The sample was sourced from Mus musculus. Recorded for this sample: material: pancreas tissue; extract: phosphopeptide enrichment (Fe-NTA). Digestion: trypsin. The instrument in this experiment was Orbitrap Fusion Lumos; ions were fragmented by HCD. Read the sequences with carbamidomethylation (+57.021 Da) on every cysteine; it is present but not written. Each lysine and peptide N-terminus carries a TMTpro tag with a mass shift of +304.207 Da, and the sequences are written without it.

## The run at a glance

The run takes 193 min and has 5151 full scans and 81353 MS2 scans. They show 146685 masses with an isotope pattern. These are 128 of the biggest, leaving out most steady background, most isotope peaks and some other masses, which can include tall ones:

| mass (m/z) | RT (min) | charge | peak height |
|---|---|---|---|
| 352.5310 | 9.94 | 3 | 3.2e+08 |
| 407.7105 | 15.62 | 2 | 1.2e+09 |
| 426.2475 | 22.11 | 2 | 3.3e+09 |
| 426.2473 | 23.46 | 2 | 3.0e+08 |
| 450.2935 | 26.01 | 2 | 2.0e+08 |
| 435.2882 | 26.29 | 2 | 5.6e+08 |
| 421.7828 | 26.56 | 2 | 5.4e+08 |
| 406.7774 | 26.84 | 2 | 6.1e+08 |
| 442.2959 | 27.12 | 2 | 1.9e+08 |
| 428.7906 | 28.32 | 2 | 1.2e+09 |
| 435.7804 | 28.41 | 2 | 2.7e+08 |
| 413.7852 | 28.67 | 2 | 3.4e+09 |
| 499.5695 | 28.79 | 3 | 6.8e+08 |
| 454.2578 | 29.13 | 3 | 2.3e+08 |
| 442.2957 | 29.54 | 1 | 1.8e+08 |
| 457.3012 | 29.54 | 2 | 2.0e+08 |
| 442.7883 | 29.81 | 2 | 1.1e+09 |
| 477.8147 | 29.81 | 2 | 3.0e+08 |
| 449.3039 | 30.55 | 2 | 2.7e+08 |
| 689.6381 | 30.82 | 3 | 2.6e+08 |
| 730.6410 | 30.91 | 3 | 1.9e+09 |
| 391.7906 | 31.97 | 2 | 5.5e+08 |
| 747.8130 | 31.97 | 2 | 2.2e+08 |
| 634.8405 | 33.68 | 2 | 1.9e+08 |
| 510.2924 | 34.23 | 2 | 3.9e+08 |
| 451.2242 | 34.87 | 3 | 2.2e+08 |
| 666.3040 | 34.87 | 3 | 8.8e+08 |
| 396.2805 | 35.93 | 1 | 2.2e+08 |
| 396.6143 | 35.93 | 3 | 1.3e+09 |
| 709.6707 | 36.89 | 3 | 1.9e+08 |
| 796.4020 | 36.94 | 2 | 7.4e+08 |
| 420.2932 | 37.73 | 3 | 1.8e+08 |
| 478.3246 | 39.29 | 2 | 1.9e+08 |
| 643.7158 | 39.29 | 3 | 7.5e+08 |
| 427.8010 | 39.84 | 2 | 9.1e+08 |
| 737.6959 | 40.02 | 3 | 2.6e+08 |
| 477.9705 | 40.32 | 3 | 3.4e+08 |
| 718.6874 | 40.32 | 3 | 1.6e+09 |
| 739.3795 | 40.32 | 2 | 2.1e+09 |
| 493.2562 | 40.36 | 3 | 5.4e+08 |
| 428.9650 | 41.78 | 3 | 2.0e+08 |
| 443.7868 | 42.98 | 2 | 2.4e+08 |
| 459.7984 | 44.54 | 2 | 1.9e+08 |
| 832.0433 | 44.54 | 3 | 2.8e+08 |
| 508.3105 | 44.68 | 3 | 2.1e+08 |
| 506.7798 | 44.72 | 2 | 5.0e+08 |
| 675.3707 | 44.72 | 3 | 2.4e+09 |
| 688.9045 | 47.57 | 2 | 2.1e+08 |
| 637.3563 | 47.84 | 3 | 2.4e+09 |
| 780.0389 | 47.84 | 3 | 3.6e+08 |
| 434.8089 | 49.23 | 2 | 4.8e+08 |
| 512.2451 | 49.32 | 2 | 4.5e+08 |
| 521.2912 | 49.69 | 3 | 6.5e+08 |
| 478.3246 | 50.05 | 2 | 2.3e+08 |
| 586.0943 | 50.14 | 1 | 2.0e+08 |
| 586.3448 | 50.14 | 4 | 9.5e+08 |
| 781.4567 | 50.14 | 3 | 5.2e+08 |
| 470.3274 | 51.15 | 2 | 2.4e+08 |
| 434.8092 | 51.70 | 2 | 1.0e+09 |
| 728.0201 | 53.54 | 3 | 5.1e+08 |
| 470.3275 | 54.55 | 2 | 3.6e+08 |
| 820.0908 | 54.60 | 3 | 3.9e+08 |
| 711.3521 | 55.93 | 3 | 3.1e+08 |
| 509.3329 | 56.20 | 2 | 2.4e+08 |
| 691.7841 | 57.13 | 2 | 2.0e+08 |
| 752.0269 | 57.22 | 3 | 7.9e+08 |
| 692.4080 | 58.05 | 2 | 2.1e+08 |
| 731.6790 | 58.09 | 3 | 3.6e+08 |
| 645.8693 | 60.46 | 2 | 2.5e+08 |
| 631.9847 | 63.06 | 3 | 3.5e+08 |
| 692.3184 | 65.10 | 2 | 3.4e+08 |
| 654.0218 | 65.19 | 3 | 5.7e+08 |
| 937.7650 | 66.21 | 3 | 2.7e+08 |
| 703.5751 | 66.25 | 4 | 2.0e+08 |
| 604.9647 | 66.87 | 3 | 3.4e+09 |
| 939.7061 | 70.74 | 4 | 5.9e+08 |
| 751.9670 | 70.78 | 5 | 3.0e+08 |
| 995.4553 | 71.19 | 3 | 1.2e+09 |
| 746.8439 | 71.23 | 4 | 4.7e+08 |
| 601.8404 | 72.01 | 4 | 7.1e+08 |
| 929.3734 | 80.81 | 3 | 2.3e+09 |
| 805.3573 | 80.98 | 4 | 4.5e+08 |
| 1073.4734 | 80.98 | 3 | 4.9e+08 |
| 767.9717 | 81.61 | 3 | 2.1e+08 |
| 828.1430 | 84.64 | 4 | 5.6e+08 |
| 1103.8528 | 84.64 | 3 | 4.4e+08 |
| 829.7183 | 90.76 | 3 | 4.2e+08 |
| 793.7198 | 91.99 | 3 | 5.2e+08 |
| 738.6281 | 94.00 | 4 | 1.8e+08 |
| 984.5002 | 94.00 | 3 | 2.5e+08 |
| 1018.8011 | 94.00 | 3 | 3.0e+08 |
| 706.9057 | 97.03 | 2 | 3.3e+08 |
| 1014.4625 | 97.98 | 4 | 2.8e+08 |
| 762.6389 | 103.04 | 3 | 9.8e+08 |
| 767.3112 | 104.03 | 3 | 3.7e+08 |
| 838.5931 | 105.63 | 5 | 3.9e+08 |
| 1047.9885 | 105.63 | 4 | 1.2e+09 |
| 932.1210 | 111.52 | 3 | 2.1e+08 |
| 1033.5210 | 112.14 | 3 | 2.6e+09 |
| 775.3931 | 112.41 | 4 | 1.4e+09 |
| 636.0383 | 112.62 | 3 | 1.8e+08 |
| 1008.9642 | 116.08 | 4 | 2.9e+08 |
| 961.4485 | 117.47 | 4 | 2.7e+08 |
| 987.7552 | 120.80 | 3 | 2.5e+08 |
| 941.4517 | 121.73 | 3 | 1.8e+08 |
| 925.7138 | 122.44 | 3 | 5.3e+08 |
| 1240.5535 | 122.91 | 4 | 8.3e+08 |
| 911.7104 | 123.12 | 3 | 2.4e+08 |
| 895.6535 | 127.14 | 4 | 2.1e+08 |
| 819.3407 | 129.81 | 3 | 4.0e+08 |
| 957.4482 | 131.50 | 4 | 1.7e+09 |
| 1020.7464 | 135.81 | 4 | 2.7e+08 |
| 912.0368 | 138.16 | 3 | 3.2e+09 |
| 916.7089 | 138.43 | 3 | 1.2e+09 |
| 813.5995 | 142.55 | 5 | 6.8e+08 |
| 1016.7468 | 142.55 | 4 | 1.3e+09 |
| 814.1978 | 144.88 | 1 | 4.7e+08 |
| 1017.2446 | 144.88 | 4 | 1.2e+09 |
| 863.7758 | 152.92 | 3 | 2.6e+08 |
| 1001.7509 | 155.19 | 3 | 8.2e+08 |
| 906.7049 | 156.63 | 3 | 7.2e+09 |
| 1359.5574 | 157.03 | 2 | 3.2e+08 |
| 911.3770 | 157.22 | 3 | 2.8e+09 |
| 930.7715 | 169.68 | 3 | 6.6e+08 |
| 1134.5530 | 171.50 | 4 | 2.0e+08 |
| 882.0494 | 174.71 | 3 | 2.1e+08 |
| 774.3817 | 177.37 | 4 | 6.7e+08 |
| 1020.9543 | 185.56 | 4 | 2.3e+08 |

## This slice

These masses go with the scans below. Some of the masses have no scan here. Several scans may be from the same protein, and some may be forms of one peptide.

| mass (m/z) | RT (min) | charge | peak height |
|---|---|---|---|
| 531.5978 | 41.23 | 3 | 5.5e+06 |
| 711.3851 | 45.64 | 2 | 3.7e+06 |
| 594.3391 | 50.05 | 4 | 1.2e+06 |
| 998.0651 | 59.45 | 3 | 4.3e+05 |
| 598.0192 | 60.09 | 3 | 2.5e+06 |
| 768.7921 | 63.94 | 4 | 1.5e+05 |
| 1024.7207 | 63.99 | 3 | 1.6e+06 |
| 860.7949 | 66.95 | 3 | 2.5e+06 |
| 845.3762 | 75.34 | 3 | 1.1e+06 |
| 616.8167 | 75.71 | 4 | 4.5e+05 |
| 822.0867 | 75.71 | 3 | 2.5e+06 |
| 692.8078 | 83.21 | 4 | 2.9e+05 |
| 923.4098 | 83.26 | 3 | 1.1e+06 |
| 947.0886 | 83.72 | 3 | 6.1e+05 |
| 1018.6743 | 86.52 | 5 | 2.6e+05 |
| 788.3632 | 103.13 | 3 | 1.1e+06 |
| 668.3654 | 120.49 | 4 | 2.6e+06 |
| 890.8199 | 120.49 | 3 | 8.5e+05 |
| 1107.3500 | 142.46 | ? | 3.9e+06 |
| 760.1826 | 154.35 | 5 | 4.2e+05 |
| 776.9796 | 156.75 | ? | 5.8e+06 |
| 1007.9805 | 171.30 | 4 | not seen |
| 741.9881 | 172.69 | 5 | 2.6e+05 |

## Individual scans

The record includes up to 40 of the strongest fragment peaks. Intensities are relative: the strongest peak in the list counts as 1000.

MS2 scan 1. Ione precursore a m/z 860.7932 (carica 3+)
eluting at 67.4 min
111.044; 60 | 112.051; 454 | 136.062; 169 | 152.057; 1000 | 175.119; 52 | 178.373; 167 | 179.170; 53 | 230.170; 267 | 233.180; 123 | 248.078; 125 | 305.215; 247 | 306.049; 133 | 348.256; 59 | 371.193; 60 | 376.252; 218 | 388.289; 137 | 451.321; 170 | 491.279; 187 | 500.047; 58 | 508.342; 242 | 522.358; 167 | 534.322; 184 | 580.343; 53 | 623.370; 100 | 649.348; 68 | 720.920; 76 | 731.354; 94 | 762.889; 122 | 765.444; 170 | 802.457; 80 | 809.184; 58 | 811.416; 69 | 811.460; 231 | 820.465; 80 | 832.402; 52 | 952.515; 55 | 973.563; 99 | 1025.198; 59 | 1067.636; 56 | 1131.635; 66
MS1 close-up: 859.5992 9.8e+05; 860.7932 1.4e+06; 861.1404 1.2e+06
Sequence: no reliable match

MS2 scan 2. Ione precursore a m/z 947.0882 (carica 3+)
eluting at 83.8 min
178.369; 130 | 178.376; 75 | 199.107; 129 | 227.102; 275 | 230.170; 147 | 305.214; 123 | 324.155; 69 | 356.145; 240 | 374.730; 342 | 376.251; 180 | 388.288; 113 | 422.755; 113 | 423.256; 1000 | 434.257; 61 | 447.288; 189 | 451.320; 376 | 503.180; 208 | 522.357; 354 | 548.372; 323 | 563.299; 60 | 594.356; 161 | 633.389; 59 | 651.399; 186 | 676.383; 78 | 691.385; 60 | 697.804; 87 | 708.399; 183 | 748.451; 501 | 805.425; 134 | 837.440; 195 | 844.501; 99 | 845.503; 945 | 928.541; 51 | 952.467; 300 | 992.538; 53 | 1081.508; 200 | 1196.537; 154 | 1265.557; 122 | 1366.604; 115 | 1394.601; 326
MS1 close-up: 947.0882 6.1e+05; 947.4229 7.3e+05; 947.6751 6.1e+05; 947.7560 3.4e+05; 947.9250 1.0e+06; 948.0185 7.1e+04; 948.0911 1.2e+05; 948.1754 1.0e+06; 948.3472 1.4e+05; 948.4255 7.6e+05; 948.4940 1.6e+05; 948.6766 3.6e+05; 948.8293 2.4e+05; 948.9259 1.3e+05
Sequence: AAFNEDEDS[Phospho]EPEEM[Oxidation]PPEAK [probable]
Source protein: PEST proteolytic signal-containing nuclear protein (Pcnp, Q6P8I4)
Explained peaks:
178.369; 130 (unknown) | 178.376; 75 (unknown) | 199.107; 129 (int. EP-CO) | 227.102; 275 (int. EP) | 230.170; 147 (unknown) | 305.214; 123 (intact tag) | 324.155; 69 (int. PPE) | 356.145; 240 (int. EPE) | 374.730; 342 (y4++) | 376.251; 180 (b1) | 388.288; 113 (unknown) | 422.755; 113 (unknown) | 423.256; 1000 (y5++) | 434.257; 61 (unknown) | 447.288; 189 (b2) | 451.320; 376 (y1) | 503.180; 208 (int. PEEM[Oxidation]) | 522.357; 354 (y2) | 548.372; 323 (unknown) | 563.299; 60 (unknown) | 594.356; 161 (b3) | 633.389; 59 (y3-H2O) | 651.399; 186 (y3) | 676.383; 78 (unknown) | 691.385; 60 (unknown) | 697.804; 87 (unknown) | 708.399; 183 (b4) | 748.451; 501 (y4) | 805.425; 134 (unknown) | 837.440; 195 (b5) | 844.501; 99 (unknown) | 845.503; 945 (y5) | 928.541; 51 (y6-CH4SO) | 952.467; 300 (b6) | 992.538; 53 (y6) | 1081.508; 200 (b7) | 1196.537; 154 (b8) | 1265.557; 122 (b9-H3PO4) | 1366.604; 115 (unknown) | 1394.601; 326 (b10-H3PO4)

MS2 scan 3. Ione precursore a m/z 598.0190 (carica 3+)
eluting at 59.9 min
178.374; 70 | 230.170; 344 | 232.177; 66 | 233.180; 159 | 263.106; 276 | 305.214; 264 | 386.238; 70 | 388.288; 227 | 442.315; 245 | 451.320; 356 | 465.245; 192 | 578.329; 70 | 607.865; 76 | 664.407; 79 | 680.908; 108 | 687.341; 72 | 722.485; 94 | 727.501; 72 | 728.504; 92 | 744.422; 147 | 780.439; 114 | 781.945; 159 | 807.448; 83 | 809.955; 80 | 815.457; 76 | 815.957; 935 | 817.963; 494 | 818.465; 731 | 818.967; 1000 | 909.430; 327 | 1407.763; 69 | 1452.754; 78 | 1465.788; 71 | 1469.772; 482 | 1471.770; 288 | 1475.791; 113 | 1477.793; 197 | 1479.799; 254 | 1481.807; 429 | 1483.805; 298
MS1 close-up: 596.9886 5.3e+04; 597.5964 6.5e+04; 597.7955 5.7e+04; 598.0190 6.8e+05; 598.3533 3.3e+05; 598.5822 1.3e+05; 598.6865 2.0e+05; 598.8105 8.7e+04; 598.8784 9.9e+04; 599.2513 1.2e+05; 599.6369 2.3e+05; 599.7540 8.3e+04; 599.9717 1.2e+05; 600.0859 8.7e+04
Sequence: WSSDEKK [probable]
Source protein: Transcriptional repressor protein YY1 (Yy1, Q00899)
Explained peaks:
178.374; 70 (unknown) | 230.170; 344 (unknown) | 232.177; 66 (unknown) | 233.180; 159 (unknown) | 263.106; 276 (unknown) | 305.214; 264 (intact tag) | 386.238; 70 (unknown) | 388.288; 227 (unknown) | 442.315; 245 (y2++) | 451.320; 356 (y1) | 465.245; 192 (unknown) | 578.329; 70 (b2) | 607.865; 76 (y5++) | 664.407; 79 (unknown) | 680.908; 108 (unknown) | 687.341; 72 (unknown) | 722.485; 94 (unknown) | 727.501; 72 (unknown) | 728.504; 92 (unknown) | 744.422; 147 (unknown) | 780.439; 114 (unknown) | 781.945; 159 (unknown) | 807.448; 83 (unknown) | 809.955; 80 (unknown) | 815.457; 76 (unknown) | 815.957; 935 (unknown) | 817.963; 494 (unknown) | 818.465; 731 (unknown) | 818.967; 1000 (unknown) | 909.430; 327 (b5) | 1407.763; 69 (unknown) | 1452.754; 78 (unknown) | 1465.788; 71 (unknown) | 1469.772; 482 (unknown) | 1471.770; 288 (unknown) | 1475.791; 113 (unknown) | 1477.793; 197 (unknown) | 1479.799; 254 (unknown) | 1481.807; 429 (unknown) | 1483.805; 298 (unknown)

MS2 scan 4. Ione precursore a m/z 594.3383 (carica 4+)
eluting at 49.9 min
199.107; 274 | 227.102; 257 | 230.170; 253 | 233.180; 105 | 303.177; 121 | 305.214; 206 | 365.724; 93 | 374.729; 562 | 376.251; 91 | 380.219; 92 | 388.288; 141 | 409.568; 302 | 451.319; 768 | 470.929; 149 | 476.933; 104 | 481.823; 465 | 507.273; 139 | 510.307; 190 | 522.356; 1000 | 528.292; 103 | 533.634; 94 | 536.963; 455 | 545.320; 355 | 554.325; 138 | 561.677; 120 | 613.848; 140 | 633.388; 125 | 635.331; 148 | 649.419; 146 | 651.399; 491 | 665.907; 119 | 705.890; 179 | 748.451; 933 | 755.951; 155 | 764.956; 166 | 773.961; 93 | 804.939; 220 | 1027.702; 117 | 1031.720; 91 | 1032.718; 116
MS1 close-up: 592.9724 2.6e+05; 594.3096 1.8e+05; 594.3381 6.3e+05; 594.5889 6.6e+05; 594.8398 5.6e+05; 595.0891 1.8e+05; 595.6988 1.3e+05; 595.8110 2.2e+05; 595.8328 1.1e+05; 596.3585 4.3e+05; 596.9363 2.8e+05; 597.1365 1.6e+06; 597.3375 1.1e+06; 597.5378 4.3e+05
Sequence: KRS[Phospho]PSPSPTPEAK [probable]; KRSPS[Phospho]PSPTPEAK [outside chance]
Same sequence; the site is what is uncertain.
Source protein: SWI/SNF complex subunit SMARCC2 (Smarcc2, Q6PDG5)
Explained peaks for the leading candidate:
199.107; 274 (int. PT) | 227.102; 257 (int. PE) | 230.170; 253 (unknown) | 233.180; 105 (unknown) | 303.177; 121 (unknown) | 305.214; 206 (intact tag) | 365.724; 93 (y4-H2O++) | 374.729; 562 (y4++) | 376.251; 91 (unknown) | 380.219; 92 (unknown) | 388.288; 141 (unknown) | 409.568; 302 (unknown) | 451.319; 768 (y1) | 470.929; 149 (unknown) | 476.933; 104 (b7+++) | 481.823; 465 (b3-H3PO4++) | 507.273; 139 (unknown) | 510.307; 190 (unknown) | 522.356; 1000 (y2) | 528.292; 103 (unknown) | 533.634; 94 (unknown) | 536.963; 455 (unknown) | 545.320; 355 (unknown) | 554.325; 138 (unknown) | 561.677; 120 (unknown) | 613.848; 140 (b5-H2O++) | 633.388; 125 (y3-H2O) | 635.331; 148 (unknown) | 649.419; 146 (unknown) | 651.399; 491 (y3) | 665.907; 119 (b7-H3PO4++) | 705.890; 179 (b7-H2O++) | 748.451; 933 (y4) | 755.951; 155 (unknown) | 764.956; 166 (b9-H3PO4++) | 773.961; 93 (unknown) | 804.939; 220 (b9-H2O++) | 1027.702; 117 (unknown) | 1031.720; 91 (unknown) | 1032.718; 116 (unknown)

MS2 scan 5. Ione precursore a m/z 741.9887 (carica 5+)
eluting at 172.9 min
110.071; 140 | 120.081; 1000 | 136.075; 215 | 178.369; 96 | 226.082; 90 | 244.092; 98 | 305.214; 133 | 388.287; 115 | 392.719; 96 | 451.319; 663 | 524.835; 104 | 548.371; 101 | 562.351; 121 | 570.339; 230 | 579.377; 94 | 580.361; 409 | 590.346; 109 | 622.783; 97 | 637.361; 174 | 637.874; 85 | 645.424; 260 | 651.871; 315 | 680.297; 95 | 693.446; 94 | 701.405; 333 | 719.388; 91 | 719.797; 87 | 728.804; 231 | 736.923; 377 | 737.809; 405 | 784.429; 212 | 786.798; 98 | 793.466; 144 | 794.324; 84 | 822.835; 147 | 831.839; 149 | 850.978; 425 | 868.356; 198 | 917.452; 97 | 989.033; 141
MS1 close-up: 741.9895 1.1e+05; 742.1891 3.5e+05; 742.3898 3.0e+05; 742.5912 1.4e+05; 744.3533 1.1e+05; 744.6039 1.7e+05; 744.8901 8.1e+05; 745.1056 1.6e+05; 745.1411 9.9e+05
Sequence: EKLCYVALDFENEMATAASSSSLEK [probable]
Source protein: Actin, alpha skeletal muscle (Acta1, P68134) (or a close relative)
Explained peaks:
110.071; 140 (unknown) | 120.081; 1000 (immonium F) | 136.075; 215 (immonium Y) | 178.369; 96 (unknown) | 226.082; 90 (int. EN-H2O) | 244.092; 98 (int. EN) | 305.214; 133 (intact tag) | 388.287; 115 (unknown) | 392.719; 96 (unknown) | 451.319; 663 (y1) | 524.835; 104 (unknown) | 548.371; 101 (unknown) | 562.351; 121 (y2-H2O) | 570.339; 230 (b4++) | 579.377; 94 (unknown) | 580.361; 409 (y2) | 590.346; 109 (unknown) | 622.783; 97 (unknown) | 637.361; 174 (unknown) | 637.874; 85 (unknown) | 645.424; 260 (unknown) | 651.871; 315 (b5++) | 680.297; 95 (unknown) | 693.446; 94 (y3) | 701.405; 333 (b6++) | 719.388; 91 (unknown) | 719.797; 87 (unknown) | 728.804; 231 (unknown) | 736.923; 377 (b7++) | 737.809; 405 (unknown) | 784.429; 212 (unknown) | 786.798; 98 (unknown) | 793.466; 144 (b8++) | 794.324; 84 (unknown) | 822.835; 147 (unknown) | 831.839; 149 (unknown) | 850.978; 425 (b9++) | 868.356; 198 (unknown) | 917.452; 97 (unknown) | 989.033; 141 (b11++)

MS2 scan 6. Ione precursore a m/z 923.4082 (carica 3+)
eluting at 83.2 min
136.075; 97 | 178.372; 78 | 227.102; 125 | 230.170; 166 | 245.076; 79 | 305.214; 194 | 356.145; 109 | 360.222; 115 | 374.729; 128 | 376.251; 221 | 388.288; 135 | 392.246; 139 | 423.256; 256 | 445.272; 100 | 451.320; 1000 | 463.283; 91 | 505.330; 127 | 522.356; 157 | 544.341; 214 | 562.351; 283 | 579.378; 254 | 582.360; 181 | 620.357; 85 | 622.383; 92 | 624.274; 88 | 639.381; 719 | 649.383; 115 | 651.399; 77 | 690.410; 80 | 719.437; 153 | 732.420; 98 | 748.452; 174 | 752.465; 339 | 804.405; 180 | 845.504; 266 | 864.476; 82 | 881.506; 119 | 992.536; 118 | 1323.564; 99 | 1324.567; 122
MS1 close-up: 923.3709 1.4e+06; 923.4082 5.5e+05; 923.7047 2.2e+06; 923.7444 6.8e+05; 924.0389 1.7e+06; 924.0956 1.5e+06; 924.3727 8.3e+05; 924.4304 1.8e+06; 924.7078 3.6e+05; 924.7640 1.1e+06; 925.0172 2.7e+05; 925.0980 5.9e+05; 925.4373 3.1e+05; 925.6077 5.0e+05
Compared with scan 2, this peptide measures about 71.04 Da lighter. Shared peaks include scan 2's y1, y2, y3, y4, y4++, y5, y5++ and y6.
Sequence: AFNEDEDS[Phospho]EPEEM[Oxidation]PPEAK [probable]
Source protein: PEST proteolytic signal-containing nuclear protein (Pcnp, Q6P8I4)
Explained peaks:
136.075; 97 (unknown) | 178.372; 78 (unknown) | 227.102; 125 (unknown) | 230.170; 166 (unknown) | 245.076; 79 (unknown) | 305.214; 194 (intact tag) | 356.145; 109 (int. EPE) | 360.222; 115 (unknown) | 374.729; 128 (y4++) | 376.251; 221 (b1) | 388.288; 135 (unknown) | 392.246; 139 (unknown) | 423.256; 256 (y5++) | 445.272; 100 (unknown) | 451.320; 1000 (y1) | 463.283; 91 (unknown) | 505.330; 127 (y2-NH3) | 522.356; 157 (y2) | 544.341; 214 (unknown) | 562.351; 283 (unknown) | 579.378; 254 (unknown) | 582.360; 181 (unknown) | 620.357; 85 (unknown) | 622.383; 92 (unknown) | 624.274; 88 (unknown) | 639.381; 719 (unknown) | 649.383; 115 (unknown) | 651.399; 77 (y3) | 690.410; 80 (unknown) | 719.437; 153 (unknown) | 732.420; 98 (unknown) | 748.452; 174 (y4) | 752.465; 339 (unknown) | 804.405; 180 (unknown) | 845.504; 266 (y5) | 864.476; 82 (unknown) | 881.506; 119 (unknown) | 992.536; 118 (y6) | 1323.564; 99 (b9-H3PO4) | 1324.567; 122 (b9-H3PO4 13C)

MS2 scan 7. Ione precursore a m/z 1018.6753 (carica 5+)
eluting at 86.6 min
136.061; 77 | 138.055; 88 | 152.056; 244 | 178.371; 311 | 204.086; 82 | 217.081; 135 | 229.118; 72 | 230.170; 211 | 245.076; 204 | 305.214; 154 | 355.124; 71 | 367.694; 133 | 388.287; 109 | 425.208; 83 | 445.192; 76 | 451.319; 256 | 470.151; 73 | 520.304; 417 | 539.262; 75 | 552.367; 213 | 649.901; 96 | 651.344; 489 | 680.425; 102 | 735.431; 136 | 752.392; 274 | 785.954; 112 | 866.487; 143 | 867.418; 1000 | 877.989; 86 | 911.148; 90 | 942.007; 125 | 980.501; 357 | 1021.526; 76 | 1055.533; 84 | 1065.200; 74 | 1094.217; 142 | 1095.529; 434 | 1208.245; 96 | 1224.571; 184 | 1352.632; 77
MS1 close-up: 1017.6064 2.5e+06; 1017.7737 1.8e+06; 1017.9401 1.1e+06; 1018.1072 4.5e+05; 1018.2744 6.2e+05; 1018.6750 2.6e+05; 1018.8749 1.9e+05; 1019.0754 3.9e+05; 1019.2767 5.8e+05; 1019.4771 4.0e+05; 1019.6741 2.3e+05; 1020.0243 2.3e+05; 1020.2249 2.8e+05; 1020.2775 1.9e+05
Sequence: GGTMTDLDEQDDESMETTGKDEDENS[Phospho]TGNKGEQTK [uncertain]; GGTMTDLDEQDDES[Phospho]METTGKDEDENSTGNKGEQTK [outside chance]; GGTMTDLDEQDDESMET[Phospho]TGKDEDENSTGNKGEQTK [outside chance]; GGTMTDLDEQDDESMETT[Phospho]GKDEDENSTGNKGEQTK [outside chance]
Same sequence; the site is what is uncertain.
Source protein: SWI/SNF complex subunit SMARCC2 (Smarcc2, Q6PDG5)
Explained peaks for the leading candidate:
136.061; 77 (unknown) | 138.055; 88 (unknown) | 152.056; 244 (unknown) | 178.371; 311 (unknown) | 204.086; 82 (unknown) | 217.081; 135 (int. TD) | 229.118; 72 (int. DL) | 230.170; 211 (unknown) | 245.076; 204 (int. DE) | 305.214; 154 (intact tag) | 355.124; 71 (unknown) | 367.694; 133 (unknown) | 388.287; 109 (unknown) | 425.208; 83 (unknown) | 445.192; 76 (int. TDLD) | 451.319; 256 (y1) | 470.151; 73 (unknown) | 520.304; 417 (b3) | 539.262; 75 (unknown) | 552.367; 213 (y2) | 649.901; 96 (y6++) | 651.344; 489 (b4) | 680.425; 102 (y3) | 735.431; 136 (y8++) | 752.392; 274 (b5) | 785.954; 112 (y9++) | 866.487; 143 (y5) | 867.418; 1000 (b6) | 877.989; 86 (unknown) | 911.148; 90 (unknown) | 942.007; 125 (y12-H3PO4++) | 980.501; 357 (b7) | 1021.526; 76 (unknown) | 1055.533; 84 (unknown) | 1065.200; 74 (unknown) | 1094.217; 142 (unknown) | 1095.529; 434 (b8) | 1208.245; 96 (unknown) | 1224.571; 184 (b9) | 1352.632; 77 (b10)

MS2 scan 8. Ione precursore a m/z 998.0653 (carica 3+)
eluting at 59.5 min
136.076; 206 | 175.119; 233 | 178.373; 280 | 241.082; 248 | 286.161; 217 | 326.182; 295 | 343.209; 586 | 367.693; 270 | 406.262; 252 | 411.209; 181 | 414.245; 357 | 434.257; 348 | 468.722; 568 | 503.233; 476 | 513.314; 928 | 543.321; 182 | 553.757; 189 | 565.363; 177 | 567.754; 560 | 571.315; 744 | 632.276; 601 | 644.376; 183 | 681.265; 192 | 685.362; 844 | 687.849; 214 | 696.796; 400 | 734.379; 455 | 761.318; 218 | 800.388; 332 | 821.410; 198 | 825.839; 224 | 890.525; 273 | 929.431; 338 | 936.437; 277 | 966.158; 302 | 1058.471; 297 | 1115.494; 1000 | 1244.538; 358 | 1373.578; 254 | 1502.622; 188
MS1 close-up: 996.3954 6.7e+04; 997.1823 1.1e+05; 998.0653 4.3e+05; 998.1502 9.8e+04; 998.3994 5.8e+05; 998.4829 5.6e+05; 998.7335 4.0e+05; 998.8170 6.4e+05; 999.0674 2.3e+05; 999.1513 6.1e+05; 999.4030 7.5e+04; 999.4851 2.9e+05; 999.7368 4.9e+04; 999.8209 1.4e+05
Sequence: EHYSDS[Phospho]EEEEEEGEEDGDVAPAR [secure]
Source protein: Inner nuclear membrane protein Man1 (Lemd3, Q9WU40)
Explained peaks:
136.076; 206 (immonium Y) | 175.119; 233 (y1) | 178.373; 280 (unknown) | 241.082; 248 (unknown) | 286.161; 217 (b2++) | 326.182; 295 (y3-NH3) | 343.209; 586 (y3) | 367.693; 270 (b3++) | 406.262; 252 (a1) | 411.209; 181 (b4++) | 414.245; 357 (y4) | 434.257; 348 (b1) | 468.722; 568 (b5++) | 503.233; 476 (b6-H3PO4++) | 513.314; 928 (y5) | 543.321; 182 (a2) | 553.757; 189 (unknown) | 565.363; 177 (unknown) | 567.754; 560 (b7-H3PO4++) | 571.315; 744 (b2) | 632.276; 601 (b8-H3PO4++) | 644.376; 183 (unknown) | 681.265; 192 (b8++) | 685.362; 844 (y7) | 687.849; 214 (unknown) | 696.796; 400 (b9-H3PO4++) | 734.379; 455 (b3) | 761.318; 218 (b10-H3PO4++) | 800.388; 332 (y8) | 821.410; 198 (b4) | 825.839; 224 (b11-H3PO4++) | 890.525; 273 (unknown) | 929.431; 338 (y9) | 936.437; 277 (b5) | 966.158; 302 (unknown) | 1058.471; 297 (y10) | 1115.494; 1000 (y11) | 1244.538; 358 (y12) | 1373.578; 254 (y13) | 1502.622; 188 (y14)

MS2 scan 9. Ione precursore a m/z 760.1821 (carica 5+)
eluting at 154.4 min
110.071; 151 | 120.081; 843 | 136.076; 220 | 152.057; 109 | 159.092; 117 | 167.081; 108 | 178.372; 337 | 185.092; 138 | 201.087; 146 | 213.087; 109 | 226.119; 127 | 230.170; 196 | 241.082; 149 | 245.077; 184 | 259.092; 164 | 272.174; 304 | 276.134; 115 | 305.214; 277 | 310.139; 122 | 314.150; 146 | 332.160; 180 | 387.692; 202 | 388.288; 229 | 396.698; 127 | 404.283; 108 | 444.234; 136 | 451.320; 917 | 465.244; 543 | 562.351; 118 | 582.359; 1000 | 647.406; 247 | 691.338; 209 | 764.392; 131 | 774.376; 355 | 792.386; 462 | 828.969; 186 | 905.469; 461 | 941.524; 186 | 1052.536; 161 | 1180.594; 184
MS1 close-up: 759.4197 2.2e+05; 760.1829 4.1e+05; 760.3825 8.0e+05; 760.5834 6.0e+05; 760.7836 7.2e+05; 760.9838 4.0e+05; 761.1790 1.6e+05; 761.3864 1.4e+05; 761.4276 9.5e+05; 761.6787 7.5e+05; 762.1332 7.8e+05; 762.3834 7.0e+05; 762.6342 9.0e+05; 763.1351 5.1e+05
Sequence: CPETLFQPSFIGMESAGIHETTYNSIMK [probable]
Source protein: Actin, alpha skeletal muscle (Acta1, P68134) (or a close relative)
Explained peaks:
110.071; 151 (immonium H) | 120.081; 843 (immonium F) | 136.076; 220 (immonium Y) | 152.057; 109 (unknown) | 159.092; 117 (unknown) | 167.081; 108 (int. PS-H2O) | 178.372; 337 (unknown) | 185.092; 138 (int. PS) | 201.087; 146 (unknown) | 213.087; 109 (unknown) | 226.119; 127 (int. QP) | 230.170; 196 (unknown) | 241.082; 149 (unknown) | 245.077; 184 (unknown) | 259.092; 164 (unknown) | 272.174; 304 (unknown) | 276.134; 115 (int. FQ) | 305.214; 277 (intact tag) | 310.139; 122 (unknown) | 314.150; 146 (int. PSF-H2O) | 332.160; 180 (int. PSF) | 387.692; 202 (unknown) | 388.288; 229 (unknown) | 396.698; 127 (unknown) | 404.283; 108 (unknown) | 444.234; 136 (unknown) | 451.320; 917 (y1) | 465.244; 543 (b1) | 562.351; 118 (unknown) | 582.359; 1000 (y2) | 647.406; 247 (unknown) | 691.338; 209 (b3) | 764.392; 131 (y10++) | 774.376; 355 (b4-H2O) | 792.386; 462 (b4) | 828.969; 186 (unknown) | 905.469; 461 (b5) | 941.524; 186 (unknown) | 1052.536; 161 (b6) | 1180.594; 184 (b7)

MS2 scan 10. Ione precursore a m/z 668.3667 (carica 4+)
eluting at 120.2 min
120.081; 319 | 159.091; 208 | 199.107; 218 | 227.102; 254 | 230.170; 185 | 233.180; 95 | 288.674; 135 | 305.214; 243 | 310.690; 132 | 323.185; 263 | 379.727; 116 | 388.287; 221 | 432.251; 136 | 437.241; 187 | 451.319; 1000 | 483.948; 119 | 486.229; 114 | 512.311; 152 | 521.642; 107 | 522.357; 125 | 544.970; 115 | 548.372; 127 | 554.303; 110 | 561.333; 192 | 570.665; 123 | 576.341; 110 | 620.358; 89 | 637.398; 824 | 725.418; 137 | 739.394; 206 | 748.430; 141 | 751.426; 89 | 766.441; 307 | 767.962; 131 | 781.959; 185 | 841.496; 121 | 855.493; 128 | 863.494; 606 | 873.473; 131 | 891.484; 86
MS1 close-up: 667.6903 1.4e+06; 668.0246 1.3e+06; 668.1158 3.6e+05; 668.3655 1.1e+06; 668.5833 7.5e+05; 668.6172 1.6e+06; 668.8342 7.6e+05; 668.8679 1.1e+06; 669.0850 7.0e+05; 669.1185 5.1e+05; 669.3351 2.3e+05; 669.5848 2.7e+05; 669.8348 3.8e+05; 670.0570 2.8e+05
Sequence: RDS[Phospho]LDKSGLFPEWK [secure]
Source protein: Synaptotagmin-like protein 4 (Sytl4, Q9R0Q1)
Explained peaks:
120.081; 319 (immonium F) | 159.091; 208 (immonium W) | 199.107; 218 (int. PE-CO) | 227.102; 254 (int. PE) | 230.170; 185 (unknown) | 233.180; 95 (unknown) | 288.674; 135 (b2++) | 305.214; 243 (intact tag) | 310.690; 132 (y2-NH3++) | 323.185; 263 (b3-H3PO4++) | 379.727; 116 (b4-H3PO4++) | 388.287; 221 (unknown) | 432.251; 136 (y4++) | 437.241; 187 (b5-H3PO4++) | 451.319; 1000 (y1) | 483.948; 119 (unknown) | 486.229; 114 (b5++) | 512.311; 152 (unknown) | 521.642; 107 (unknown) | 522.357; 125 (unknown) | 544.970; 115 (unknown) | 548.372; 127 (unknown) | 554.303; 110 (b9+++) | 561.333; 192 (unknown) | 570.665; 123 (unknown) | 576.341; 110 (b2) | 620.358; 89 (unknown) | 637.398; 824 (y2) | 725.418; 137 (b8-H3PO4++) | 739.394; 206 (unknown) | 748.430; 141 (y3-H2O) | 751.426; 89 (unknown) | 766.441; 307 (y3) | 767.962; 131 (unknown) | 781.959; 185 (b9-H3PO4++) | 841.496; 121 (y9-H2O++) | 855.493; 128 (b10-H3PO4++) | 863.494; 606 (y4) | 873.473; 131 (b5-H3PO4) | 891.484; 86 (unknown)

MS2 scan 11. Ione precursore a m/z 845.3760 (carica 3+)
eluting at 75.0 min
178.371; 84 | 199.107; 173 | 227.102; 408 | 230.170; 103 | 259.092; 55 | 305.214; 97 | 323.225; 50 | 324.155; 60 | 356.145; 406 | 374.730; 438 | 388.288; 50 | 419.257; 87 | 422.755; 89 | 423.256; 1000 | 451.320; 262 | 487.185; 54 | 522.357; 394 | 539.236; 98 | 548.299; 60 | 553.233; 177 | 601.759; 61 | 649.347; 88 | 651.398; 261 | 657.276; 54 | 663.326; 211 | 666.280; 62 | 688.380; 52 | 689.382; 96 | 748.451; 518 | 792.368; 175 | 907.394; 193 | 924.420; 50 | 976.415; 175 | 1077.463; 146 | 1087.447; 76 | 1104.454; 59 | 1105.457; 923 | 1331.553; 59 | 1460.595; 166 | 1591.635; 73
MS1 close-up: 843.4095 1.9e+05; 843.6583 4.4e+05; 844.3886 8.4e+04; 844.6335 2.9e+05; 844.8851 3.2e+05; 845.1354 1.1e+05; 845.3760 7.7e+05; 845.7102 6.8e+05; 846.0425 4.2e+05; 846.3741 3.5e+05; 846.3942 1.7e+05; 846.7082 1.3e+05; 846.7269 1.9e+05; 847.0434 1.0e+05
Against scan 6, the neutral mass is about 234.10 Da lighter. Shared peaks include that scan's y1, y2, y3, y4, y4++ and y5++.
Sequence: NEDEDS[Phospho]EPEEMPPEAK [secure]
Source protein: PEST proteolytic signal-containing nuclear protein (Pcnp, Q6P8I4)
Explained peaks:
178.371; 84 (unknown) | 199.107; 173 (int. EP-CO) | 227.102; 408 (int. EP) | 230.170; 103 (unknown) | 259.092; 55 (int. EE) | 305.214; 97 (intact tag) | 323.225; 50 (unknown) | 324.155; 60 (int. PPE) | 356.145; 406 (int. EPE) | 374.730; 438 (y4++) | 388.288; 50 (unknown) | 419.257; 87 (b1) | 422.755; 89 (unknown) | 423.256; 1000 (y5++) | 451.320; 262 (y1) | 487.185; 54 (int. PEEM) | 522.357; 394 (y2) | 539.236; 98 (unknown) | 548.299; 60 (b2) | 553.233; 177 (unknown) | 601.759; 61 (unknown) | 649.347; 88 (unknown) | 651.398; 261 (y3) | 657.276; 54 (unknown) | 663.326; 211 (b3) | 666.280; 62 (unknown) | 688.380; 52 (unknown) | 689.382; 96 (unknown) | 748.451; 518 (y4) | 792.368; 175 (b4) | 907.394; 193 (b5) | 924.420; 50 (unknown) | 976.415; 175 (b6-H3PO4) | 1077.463; 146 (unknown) | 1087.447; 76 (unknown) | 1104.454; 59 (unknown) | 1105.457; 923 (b7-H3PO4) | 1331.553; 59 (b9-H3PO4) | 1460.595; 166 (b10-H3PO4) | 1591.635; 73 (b11-H3PO4)

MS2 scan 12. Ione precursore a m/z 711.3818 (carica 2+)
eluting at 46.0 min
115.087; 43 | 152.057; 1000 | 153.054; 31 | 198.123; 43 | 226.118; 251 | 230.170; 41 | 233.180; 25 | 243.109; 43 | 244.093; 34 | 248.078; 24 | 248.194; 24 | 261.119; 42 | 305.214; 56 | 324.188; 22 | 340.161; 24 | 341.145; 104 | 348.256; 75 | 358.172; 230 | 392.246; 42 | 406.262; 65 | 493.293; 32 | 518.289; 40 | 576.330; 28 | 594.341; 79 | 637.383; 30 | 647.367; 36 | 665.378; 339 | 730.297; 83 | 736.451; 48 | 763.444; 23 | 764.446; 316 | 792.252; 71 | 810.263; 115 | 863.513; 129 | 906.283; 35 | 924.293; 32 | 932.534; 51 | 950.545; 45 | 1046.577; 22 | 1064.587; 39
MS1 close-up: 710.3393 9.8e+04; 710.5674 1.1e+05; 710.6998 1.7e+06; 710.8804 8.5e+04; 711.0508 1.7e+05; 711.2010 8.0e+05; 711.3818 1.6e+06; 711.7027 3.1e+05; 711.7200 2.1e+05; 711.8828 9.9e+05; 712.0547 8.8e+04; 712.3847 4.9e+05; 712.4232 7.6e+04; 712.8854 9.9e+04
Sequence: STTAVVSNPQN [secure]
Source protein: Transthyretin (Ttr, P07309)
Explained peaks:
115.087; 43 (unknown) | 152.057; 1000 (unknown) | 153.054; 31 (unknown) | 198.123; 43 (int. PQ-CO) | 226.118; 251 (int. PQ) | 230.170; 41 (unknown) | 233.180; 25 (unknown) | 243.109; 43 (y2-H2O) | 244.093; 34 (y2-NH3) | 248.078; 24 (unknown) | 248.194; 24 (unknown) | 261.119; 42 (y2) | 305.214; 56 (intact tag) | 324.188; 22 (unknown) | 340.161; 24 (y3-H2O) | 341.145; 104 (y3-NH3) | 348.256; 75 (unknown) | 358.172; 230 (y3) | 392.246; 42 (b1) | 406.262; 65 (unknown) | 493.293; 32 (b2) | 518.289; 40 (unknown) | 576.330; 28 (b3-H2O) | 594.341; 79 (b3) | 637.383; 30 (a4) | 647.367; 36 (b4-H2O) | 665.378; 339 (b4) | 730.297; 83 (unknown) | 736.451; 48 (a5) | 763.444; 23 (unknown) | 764.446; 316 (b5) | 792.252; 71 (unknown) | 810.263; 115 (unknown) | 863.513; 129 (b6) | 906.283; 35 (unknown) | 924.293; 32 (unknown) | 932.534; 51 (b7-H2O) | 950.545; 45 (b7) | 1046.577; 22 (b8-H2O) | 1064.587; 39 (b8)

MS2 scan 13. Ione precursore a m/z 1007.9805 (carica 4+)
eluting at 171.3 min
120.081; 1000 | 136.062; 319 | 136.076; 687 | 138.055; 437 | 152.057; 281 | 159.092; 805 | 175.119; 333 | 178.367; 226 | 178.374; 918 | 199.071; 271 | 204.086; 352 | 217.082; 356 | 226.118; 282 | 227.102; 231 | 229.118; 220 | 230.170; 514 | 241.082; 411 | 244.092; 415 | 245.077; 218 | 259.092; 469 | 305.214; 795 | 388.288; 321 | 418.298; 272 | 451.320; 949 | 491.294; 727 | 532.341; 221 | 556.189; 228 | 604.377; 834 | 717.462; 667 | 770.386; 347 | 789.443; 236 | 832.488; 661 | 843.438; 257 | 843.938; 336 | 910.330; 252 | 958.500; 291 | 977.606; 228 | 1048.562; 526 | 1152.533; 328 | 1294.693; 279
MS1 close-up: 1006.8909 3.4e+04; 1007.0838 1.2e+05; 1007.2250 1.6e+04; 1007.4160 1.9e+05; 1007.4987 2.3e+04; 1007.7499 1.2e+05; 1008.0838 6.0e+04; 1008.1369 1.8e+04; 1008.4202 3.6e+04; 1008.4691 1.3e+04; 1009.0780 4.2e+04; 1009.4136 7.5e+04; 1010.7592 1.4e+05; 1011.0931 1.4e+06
Sequence: WILDTDTFNEWMNEEDYEVSDDKSPVSR [probable]
Source protein: SWI/SNF complex subunit SMARCC2 (Smarcc2, Q6PDG5)
Explained peaks:
120.081; 1000 (immonium F) | 136.062; 319 (unknown) | 136.076; 687 (immonium Y) | 138.055; 437 (unknown) | 152.057; 281 (unknown) | 159.092; 805 (immonium W) | 175.119; 333 (y1) | 178.367; 226 (unknown) | 178.374; 918 (unknown) | 199.071; 271 (int. DT-H2O) | 204.086; 352 (unknown) | 217.082; 356 (int. DT) | 226.118; 282 (unknown) | 227.102; 231 (unknown) | 229.118; 220 (int. LD) | 230.170; 514 (unknown) | 241.082; 411 (int. EE-H2O) | 244.092; 415 (int. NE) | 245.077; 218 (int. ED) | 259.092; 469 (int. EE) | 305.214; 795 (intact tag) | 388.288; 321 (unknown) | 418.298; 272 (unknown) | 451.320; 949 (unknown) | 491.294; 727 (b1) | 532.341; 221 (unknown) | 556.189; 228 (unknown) | 604.377; 834 (b2) | 717.462; 667 (b3) | 770.386; 347 (unknown) | 789.443; 236 (unknown) | 832.488; 661 (b4) | 843.438; 257 (y12++) | 843.938; 336 (y12++ 13C) | 910.330; 252 (unknown) | 958.500; 291 (unknown) | 977.606; 228 (y6) | 1048.562; 526 (b6) | 1152.533; 328 (y17++) | 1294.693; 279 (y9)

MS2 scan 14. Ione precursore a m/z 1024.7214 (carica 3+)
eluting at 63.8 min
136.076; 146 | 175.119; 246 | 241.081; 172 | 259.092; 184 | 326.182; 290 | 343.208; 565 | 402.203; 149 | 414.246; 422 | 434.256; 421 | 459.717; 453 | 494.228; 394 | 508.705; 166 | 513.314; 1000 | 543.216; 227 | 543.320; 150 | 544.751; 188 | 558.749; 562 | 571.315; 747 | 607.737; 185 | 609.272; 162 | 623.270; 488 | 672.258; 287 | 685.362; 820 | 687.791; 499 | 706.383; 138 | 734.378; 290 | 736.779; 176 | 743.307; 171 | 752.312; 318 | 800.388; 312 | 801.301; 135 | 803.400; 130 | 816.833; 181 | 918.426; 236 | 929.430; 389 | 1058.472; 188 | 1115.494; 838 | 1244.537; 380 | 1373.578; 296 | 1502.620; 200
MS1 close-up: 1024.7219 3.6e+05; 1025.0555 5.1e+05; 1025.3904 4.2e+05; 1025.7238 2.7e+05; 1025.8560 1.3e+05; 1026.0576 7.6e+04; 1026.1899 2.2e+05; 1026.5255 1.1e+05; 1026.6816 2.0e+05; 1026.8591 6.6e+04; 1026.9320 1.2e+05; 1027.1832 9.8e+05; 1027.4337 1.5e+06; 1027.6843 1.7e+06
Against scan 8, the neutral mass is about 79.97 Da heavier. The peaks in common include that scan's y7, y8, y9, y10, y11, y12, y13 and y14. Shifted by that mass, divided by the ion's charge: that scan's b5++ to 508.705.
Sequence: EHYS[Phospho]DS[Phospho]EEEEEEGEEDGDVAPAR [secure]
Source protein: Inner nuclear membrane protein Man1 (Lemd3, Q9WU40)
Explained peaks:
136.076; 146 (immonium Y) | 175.119; 246 (y1) | 241.081; 172 (int. EE-H2O) | 259.092; 184 (int. EE) | 326.182; 290 (y3-NH3) | 343.208; 565 (y3) | 402.203; 149 (b4-H3PO4++) | 414.246; 422 (y4) | 434.256; 421 (b1) | 459.717; 453 (b5-H3PO4++) | 494.228; 394 (unknown) | 508.705; 166 (b5++) | 513.314; 1000 (y5) | 543.216; 227 (b6-H3PO4++) | 543.320; 150 (a2) | 544.751; 188 (unknown) | 558.749; 562 (unknown) | 571.315; 747 (b2) | 607.737; 185 (b7-H3PO4++) | 609.272; 162 (unknown) | 623.270; 488 (unknown) | 672.258; 287 (b8-H3PO4++) | 685.362; 820 (y7) | 687.791; 499 (unknown) | 706.383; 138 (a3) | 734.378; 290 (b3) | 736.779; 176 (b9-H3PO4++) | 743.307; 171 (y14-NH3++) | 752.312; 318 (unknown) | 800.388; 312 (y8) | 801.301; 135 (b10-H3PO4++) | 803.400; 130 (b4-H3PO4) | 816.833; 181 (unknown) | 918.426; 236 (b5-H3PO4) | 929.430; 389 (y9) | 1058.472; 188 (y10) | 1115.494; 838 (y11) | 1244.537; 380 (y12) | 1373.578; 296 (y13) | 1502.620; 200 (y14)

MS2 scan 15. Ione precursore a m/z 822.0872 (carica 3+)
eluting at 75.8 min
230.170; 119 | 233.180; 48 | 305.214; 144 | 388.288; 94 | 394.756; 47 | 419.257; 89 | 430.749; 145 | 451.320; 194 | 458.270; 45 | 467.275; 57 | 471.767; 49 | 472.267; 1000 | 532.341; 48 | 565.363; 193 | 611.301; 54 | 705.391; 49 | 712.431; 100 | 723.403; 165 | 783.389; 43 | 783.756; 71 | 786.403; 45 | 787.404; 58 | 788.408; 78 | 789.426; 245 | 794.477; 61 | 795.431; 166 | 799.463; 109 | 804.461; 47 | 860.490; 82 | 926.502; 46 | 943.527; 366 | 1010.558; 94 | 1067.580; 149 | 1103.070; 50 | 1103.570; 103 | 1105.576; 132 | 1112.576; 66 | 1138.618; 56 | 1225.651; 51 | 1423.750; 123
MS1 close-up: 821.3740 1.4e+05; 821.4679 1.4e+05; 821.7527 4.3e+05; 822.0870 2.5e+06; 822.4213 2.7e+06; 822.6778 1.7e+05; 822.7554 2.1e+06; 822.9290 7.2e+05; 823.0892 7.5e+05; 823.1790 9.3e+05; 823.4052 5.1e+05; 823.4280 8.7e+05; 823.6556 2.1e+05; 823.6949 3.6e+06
Sequence: NIGRDT[Phospho]PTSAGPNSFNK [secure]
Source protein: PEST proteolytic signal-containing nuclear protein (Pcnp, Q6P8I4)
Explained peaks:
230.170; 119 (unknown) | 233.180; 48 (unknown) | 305.214; 144 (intact tag) | 388.288; 94 (unknown) | 394.756; 47 (unknown) | 419.257; 89 (b1) | 430.749; 145 (b5++) | 451.320; 194 (y1) | 458.270; 45 (unknown) | 467.275; 57 (unknown) | 471.767; 49 (unknown) | 472.267; 1000 (b6-H3PO4++) | 532.341; 48 (b2) | 565.363; 193 (y2) | 611.301; 54 (b8-H2O++) | 705.391; 49 (unknown) | 712.431; 100 (y3) | 723.403; 165 (unknown) | 783.389; 43 (unknown) | 783.756; 71 (unknown) | 786.403; 45 (unknown) | 787.404; 58 (unknown) | 788.408; 78 (unknown) | 789.426; 245 (parent-H3PO4+++) | 794.477; 61 (unknown) | 795.431; 166 (unknown) | 799.463; 109 (y4) | 804.461; 47 (unknown) | 860.490; 82 (b5) | 926.502; 46 (unknown) | 943.527; 366 (b6-H3PO4) | 1010.558; 94 (y6) | 1067.580; 149 (y7) | 1103.070; 50 (unknown) | 1103.570; 103 (unknown) | 1105.576; 132 (unknown) | 1112.576; 66 (unknown) | 1138.618; 56 (y8) | 1225.651; 51 (y9) | 1423.750; 123 (y11)

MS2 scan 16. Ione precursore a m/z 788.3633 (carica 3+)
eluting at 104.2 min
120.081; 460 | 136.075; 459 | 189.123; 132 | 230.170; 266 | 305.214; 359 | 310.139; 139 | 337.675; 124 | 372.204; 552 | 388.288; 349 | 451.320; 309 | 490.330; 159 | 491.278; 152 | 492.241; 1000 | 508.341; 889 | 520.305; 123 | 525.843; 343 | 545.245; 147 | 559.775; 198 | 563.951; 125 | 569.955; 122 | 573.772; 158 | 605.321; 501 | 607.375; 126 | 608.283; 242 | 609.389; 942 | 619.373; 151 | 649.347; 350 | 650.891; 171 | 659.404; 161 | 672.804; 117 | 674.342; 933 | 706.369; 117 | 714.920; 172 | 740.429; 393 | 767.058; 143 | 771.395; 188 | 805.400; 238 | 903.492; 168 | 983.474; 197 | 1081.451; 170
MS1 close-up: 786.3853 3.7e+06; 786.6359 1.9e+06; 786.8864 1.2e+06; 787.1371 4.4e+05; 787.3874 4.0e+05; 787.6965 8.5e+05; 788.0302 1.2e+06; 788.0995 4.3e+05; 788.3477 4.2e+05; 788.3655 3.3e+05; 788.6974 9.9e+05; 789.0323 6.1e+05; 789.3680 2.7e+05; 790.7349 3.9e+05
Sequence: GENS[Phospho]PPDYSEYMTGK [secure]
Source protein: Transcriptional repressor protein YY1 (Yy1, Q00899)
Explained peaks:
120.081; 460 (unknown) | 136.075; 459 (immonium Y) | 189.123; 132 (unknown) | 230.170; 266 (unknown) | 305.214; 359 (intact tag) | 310.139; 139 (int. PPD) | 337.675; 124 (unknown) | 372.204; 552 (unknown) | 388.288; 349 (unknown) | 451.320; 309 (y1) | 490.330; 159 (y2-H2O) | 491.278; 152 (b2) | 492.241; 1000 (unknown) | 508.341; 889 (y2) | 520.305; 123 (unknown) | 525.843; 343 (unknown) | 545.245; 147 (unknown) | 559.775; 198 (unknown) | 563.951; 125 (unknown) | 569.955; 122 (unknown) | 573.772; 158 (unknown) | 605.321; 501 (b3) | 607.375; 126 (unknown) | 608.283; 242 (unknown) | 609.389; 942 (y3) | 619.373; 151 (unknown) | 649.347; 350 (unknown) | 650.891; 171 (unknown) | 659.404; 161 (unknown) | 672.804; 117 (unknown) | 674.342; 933 (b4-H3PO4) | 706.369; 117 (unknown) | 714.920; 172 (unknown) | 740.429; 393 (y4) | 767.058; 143 (unknown) | 771.395; 188 (b5-H3PO4) | 805.400; 238 (unknown) | 903.492; 168 (y5) | 983.474; 197 (b7-H3PO4) | 1081.451; 170 (b7)

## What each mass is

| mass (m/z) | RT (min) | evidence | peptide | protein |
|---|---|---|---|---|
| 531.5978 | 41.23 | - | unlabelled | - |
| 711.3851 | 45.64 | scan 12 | STTAVVSNPQN | Ttr |
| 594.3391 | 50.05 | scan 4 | KRS[Phospho]PSPSPTPEAK (site uncertain) | Smarcc2 |
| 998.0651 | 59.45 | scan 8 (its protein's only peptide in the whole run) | EHYSDS[Phospho]EEEEEEGEEDGDVAPAR | Lemd3 (rests on one peptide) |
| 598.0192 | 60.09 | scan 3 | WSSDEKK | Yy1 |
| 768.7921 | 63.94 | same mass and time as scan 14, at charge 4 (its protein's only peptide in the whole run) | EHYS[Phospho]DS[Phospho]EEEEEEGEEDGDVAPAR | Lemd3 (rests on one peptide) |
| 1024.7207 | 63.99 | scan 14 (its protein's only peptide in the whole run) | EHYS[Phospho]DS[Phospho]EEEEEEGEEDGDVAPAR | Lemd3 (rests on one peptide) |
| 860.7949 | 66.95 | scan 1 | unlabelled | - |
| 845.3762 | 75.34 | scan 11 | NEDEDS[Phospho]EPEEMPPEAK | Pcnp |
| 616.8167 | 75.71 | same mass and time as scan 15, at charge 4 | NIGRDT[Phospho]PTSAGPNSFNK | Pcnp |
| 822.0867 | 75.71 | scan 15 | NIGRDT[Phospho]PTSAGPNSFNK | Pcnp |
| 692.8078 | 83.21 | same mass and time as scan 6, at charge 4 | AFNEDEDS[Phospho]EPEEM[Oxidation]PPEAK | Pcnp |
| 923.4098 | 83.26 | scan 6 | AFNEDEDS[Phospho]EPEEM[Oxidation]PPEAK | Pcnp |
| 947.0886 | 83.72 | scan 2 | AAFNEDEDS[Phospho]EPEEM[Oxidation]PPEAK | Pcnp |
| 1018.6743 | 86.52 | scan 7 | GGTMTDLDEQDDESMETTGKDEDENS[Phospho]TGNKGEQTK (site uncertain) | Smarcc2 |
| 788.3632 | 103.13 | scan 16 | GENS[Phospho]PPDYSEYMTGK | Yy1 |
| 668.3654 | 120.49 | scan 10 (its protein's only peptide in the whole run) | RDS[Phospho]LDKSGLFPEWK | Sytl4 (rests on one peptide) |
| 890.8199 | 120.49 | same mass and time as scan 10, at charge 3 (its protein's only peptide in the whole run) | RDS[Phospho]LDKSGLFPEWK | Sytl4 (rests on one peptide) |
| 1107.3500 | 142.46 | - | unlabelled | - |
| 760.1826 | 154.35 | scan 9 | CPETLFQPSFIGMESAGIHETTYNSIMK | Acta1 (or a close relative) |
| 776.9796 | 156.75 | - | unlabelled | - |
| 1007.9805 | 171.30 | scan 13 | WILDTDTFNEWMNEEDYEVSDDKSPVSR | Smarcc2 |
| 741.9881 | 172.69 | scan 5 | EKLCYVALDFENEMATAASSSSLEK | Acta1 (or a close relative) |

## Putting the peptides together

- Scans 2, 6, 11 and 15: 4 peptides of PEST proteolytic signal-containing nuclear protein (Pcnp, Q6P8I4). These scans cover residues 111-129 and 134-150 of its 178 residues.
- Scans 3 and 16: 2 peptides of Transcriptional repressor protein YY1 (Yy1, Q00899). These scans cover residues 224-230 and 244-258 of its 414 residues.
- Scans 4, 7 and 13: 3 peptides of SWI/SNF complex subunit SMARCC2 (Smarcc2, Q6PDG5). These scans cover residues 241-268, 300-312 and 374-408 of its 1213 residues.
- Scans 5 and 9: 2 peptides of Actin, alpha skeletal muscle (Acta1, P68134). These scans cover residues 216-240 and 259-286 of its 377 residues. Each could also come from a close relative.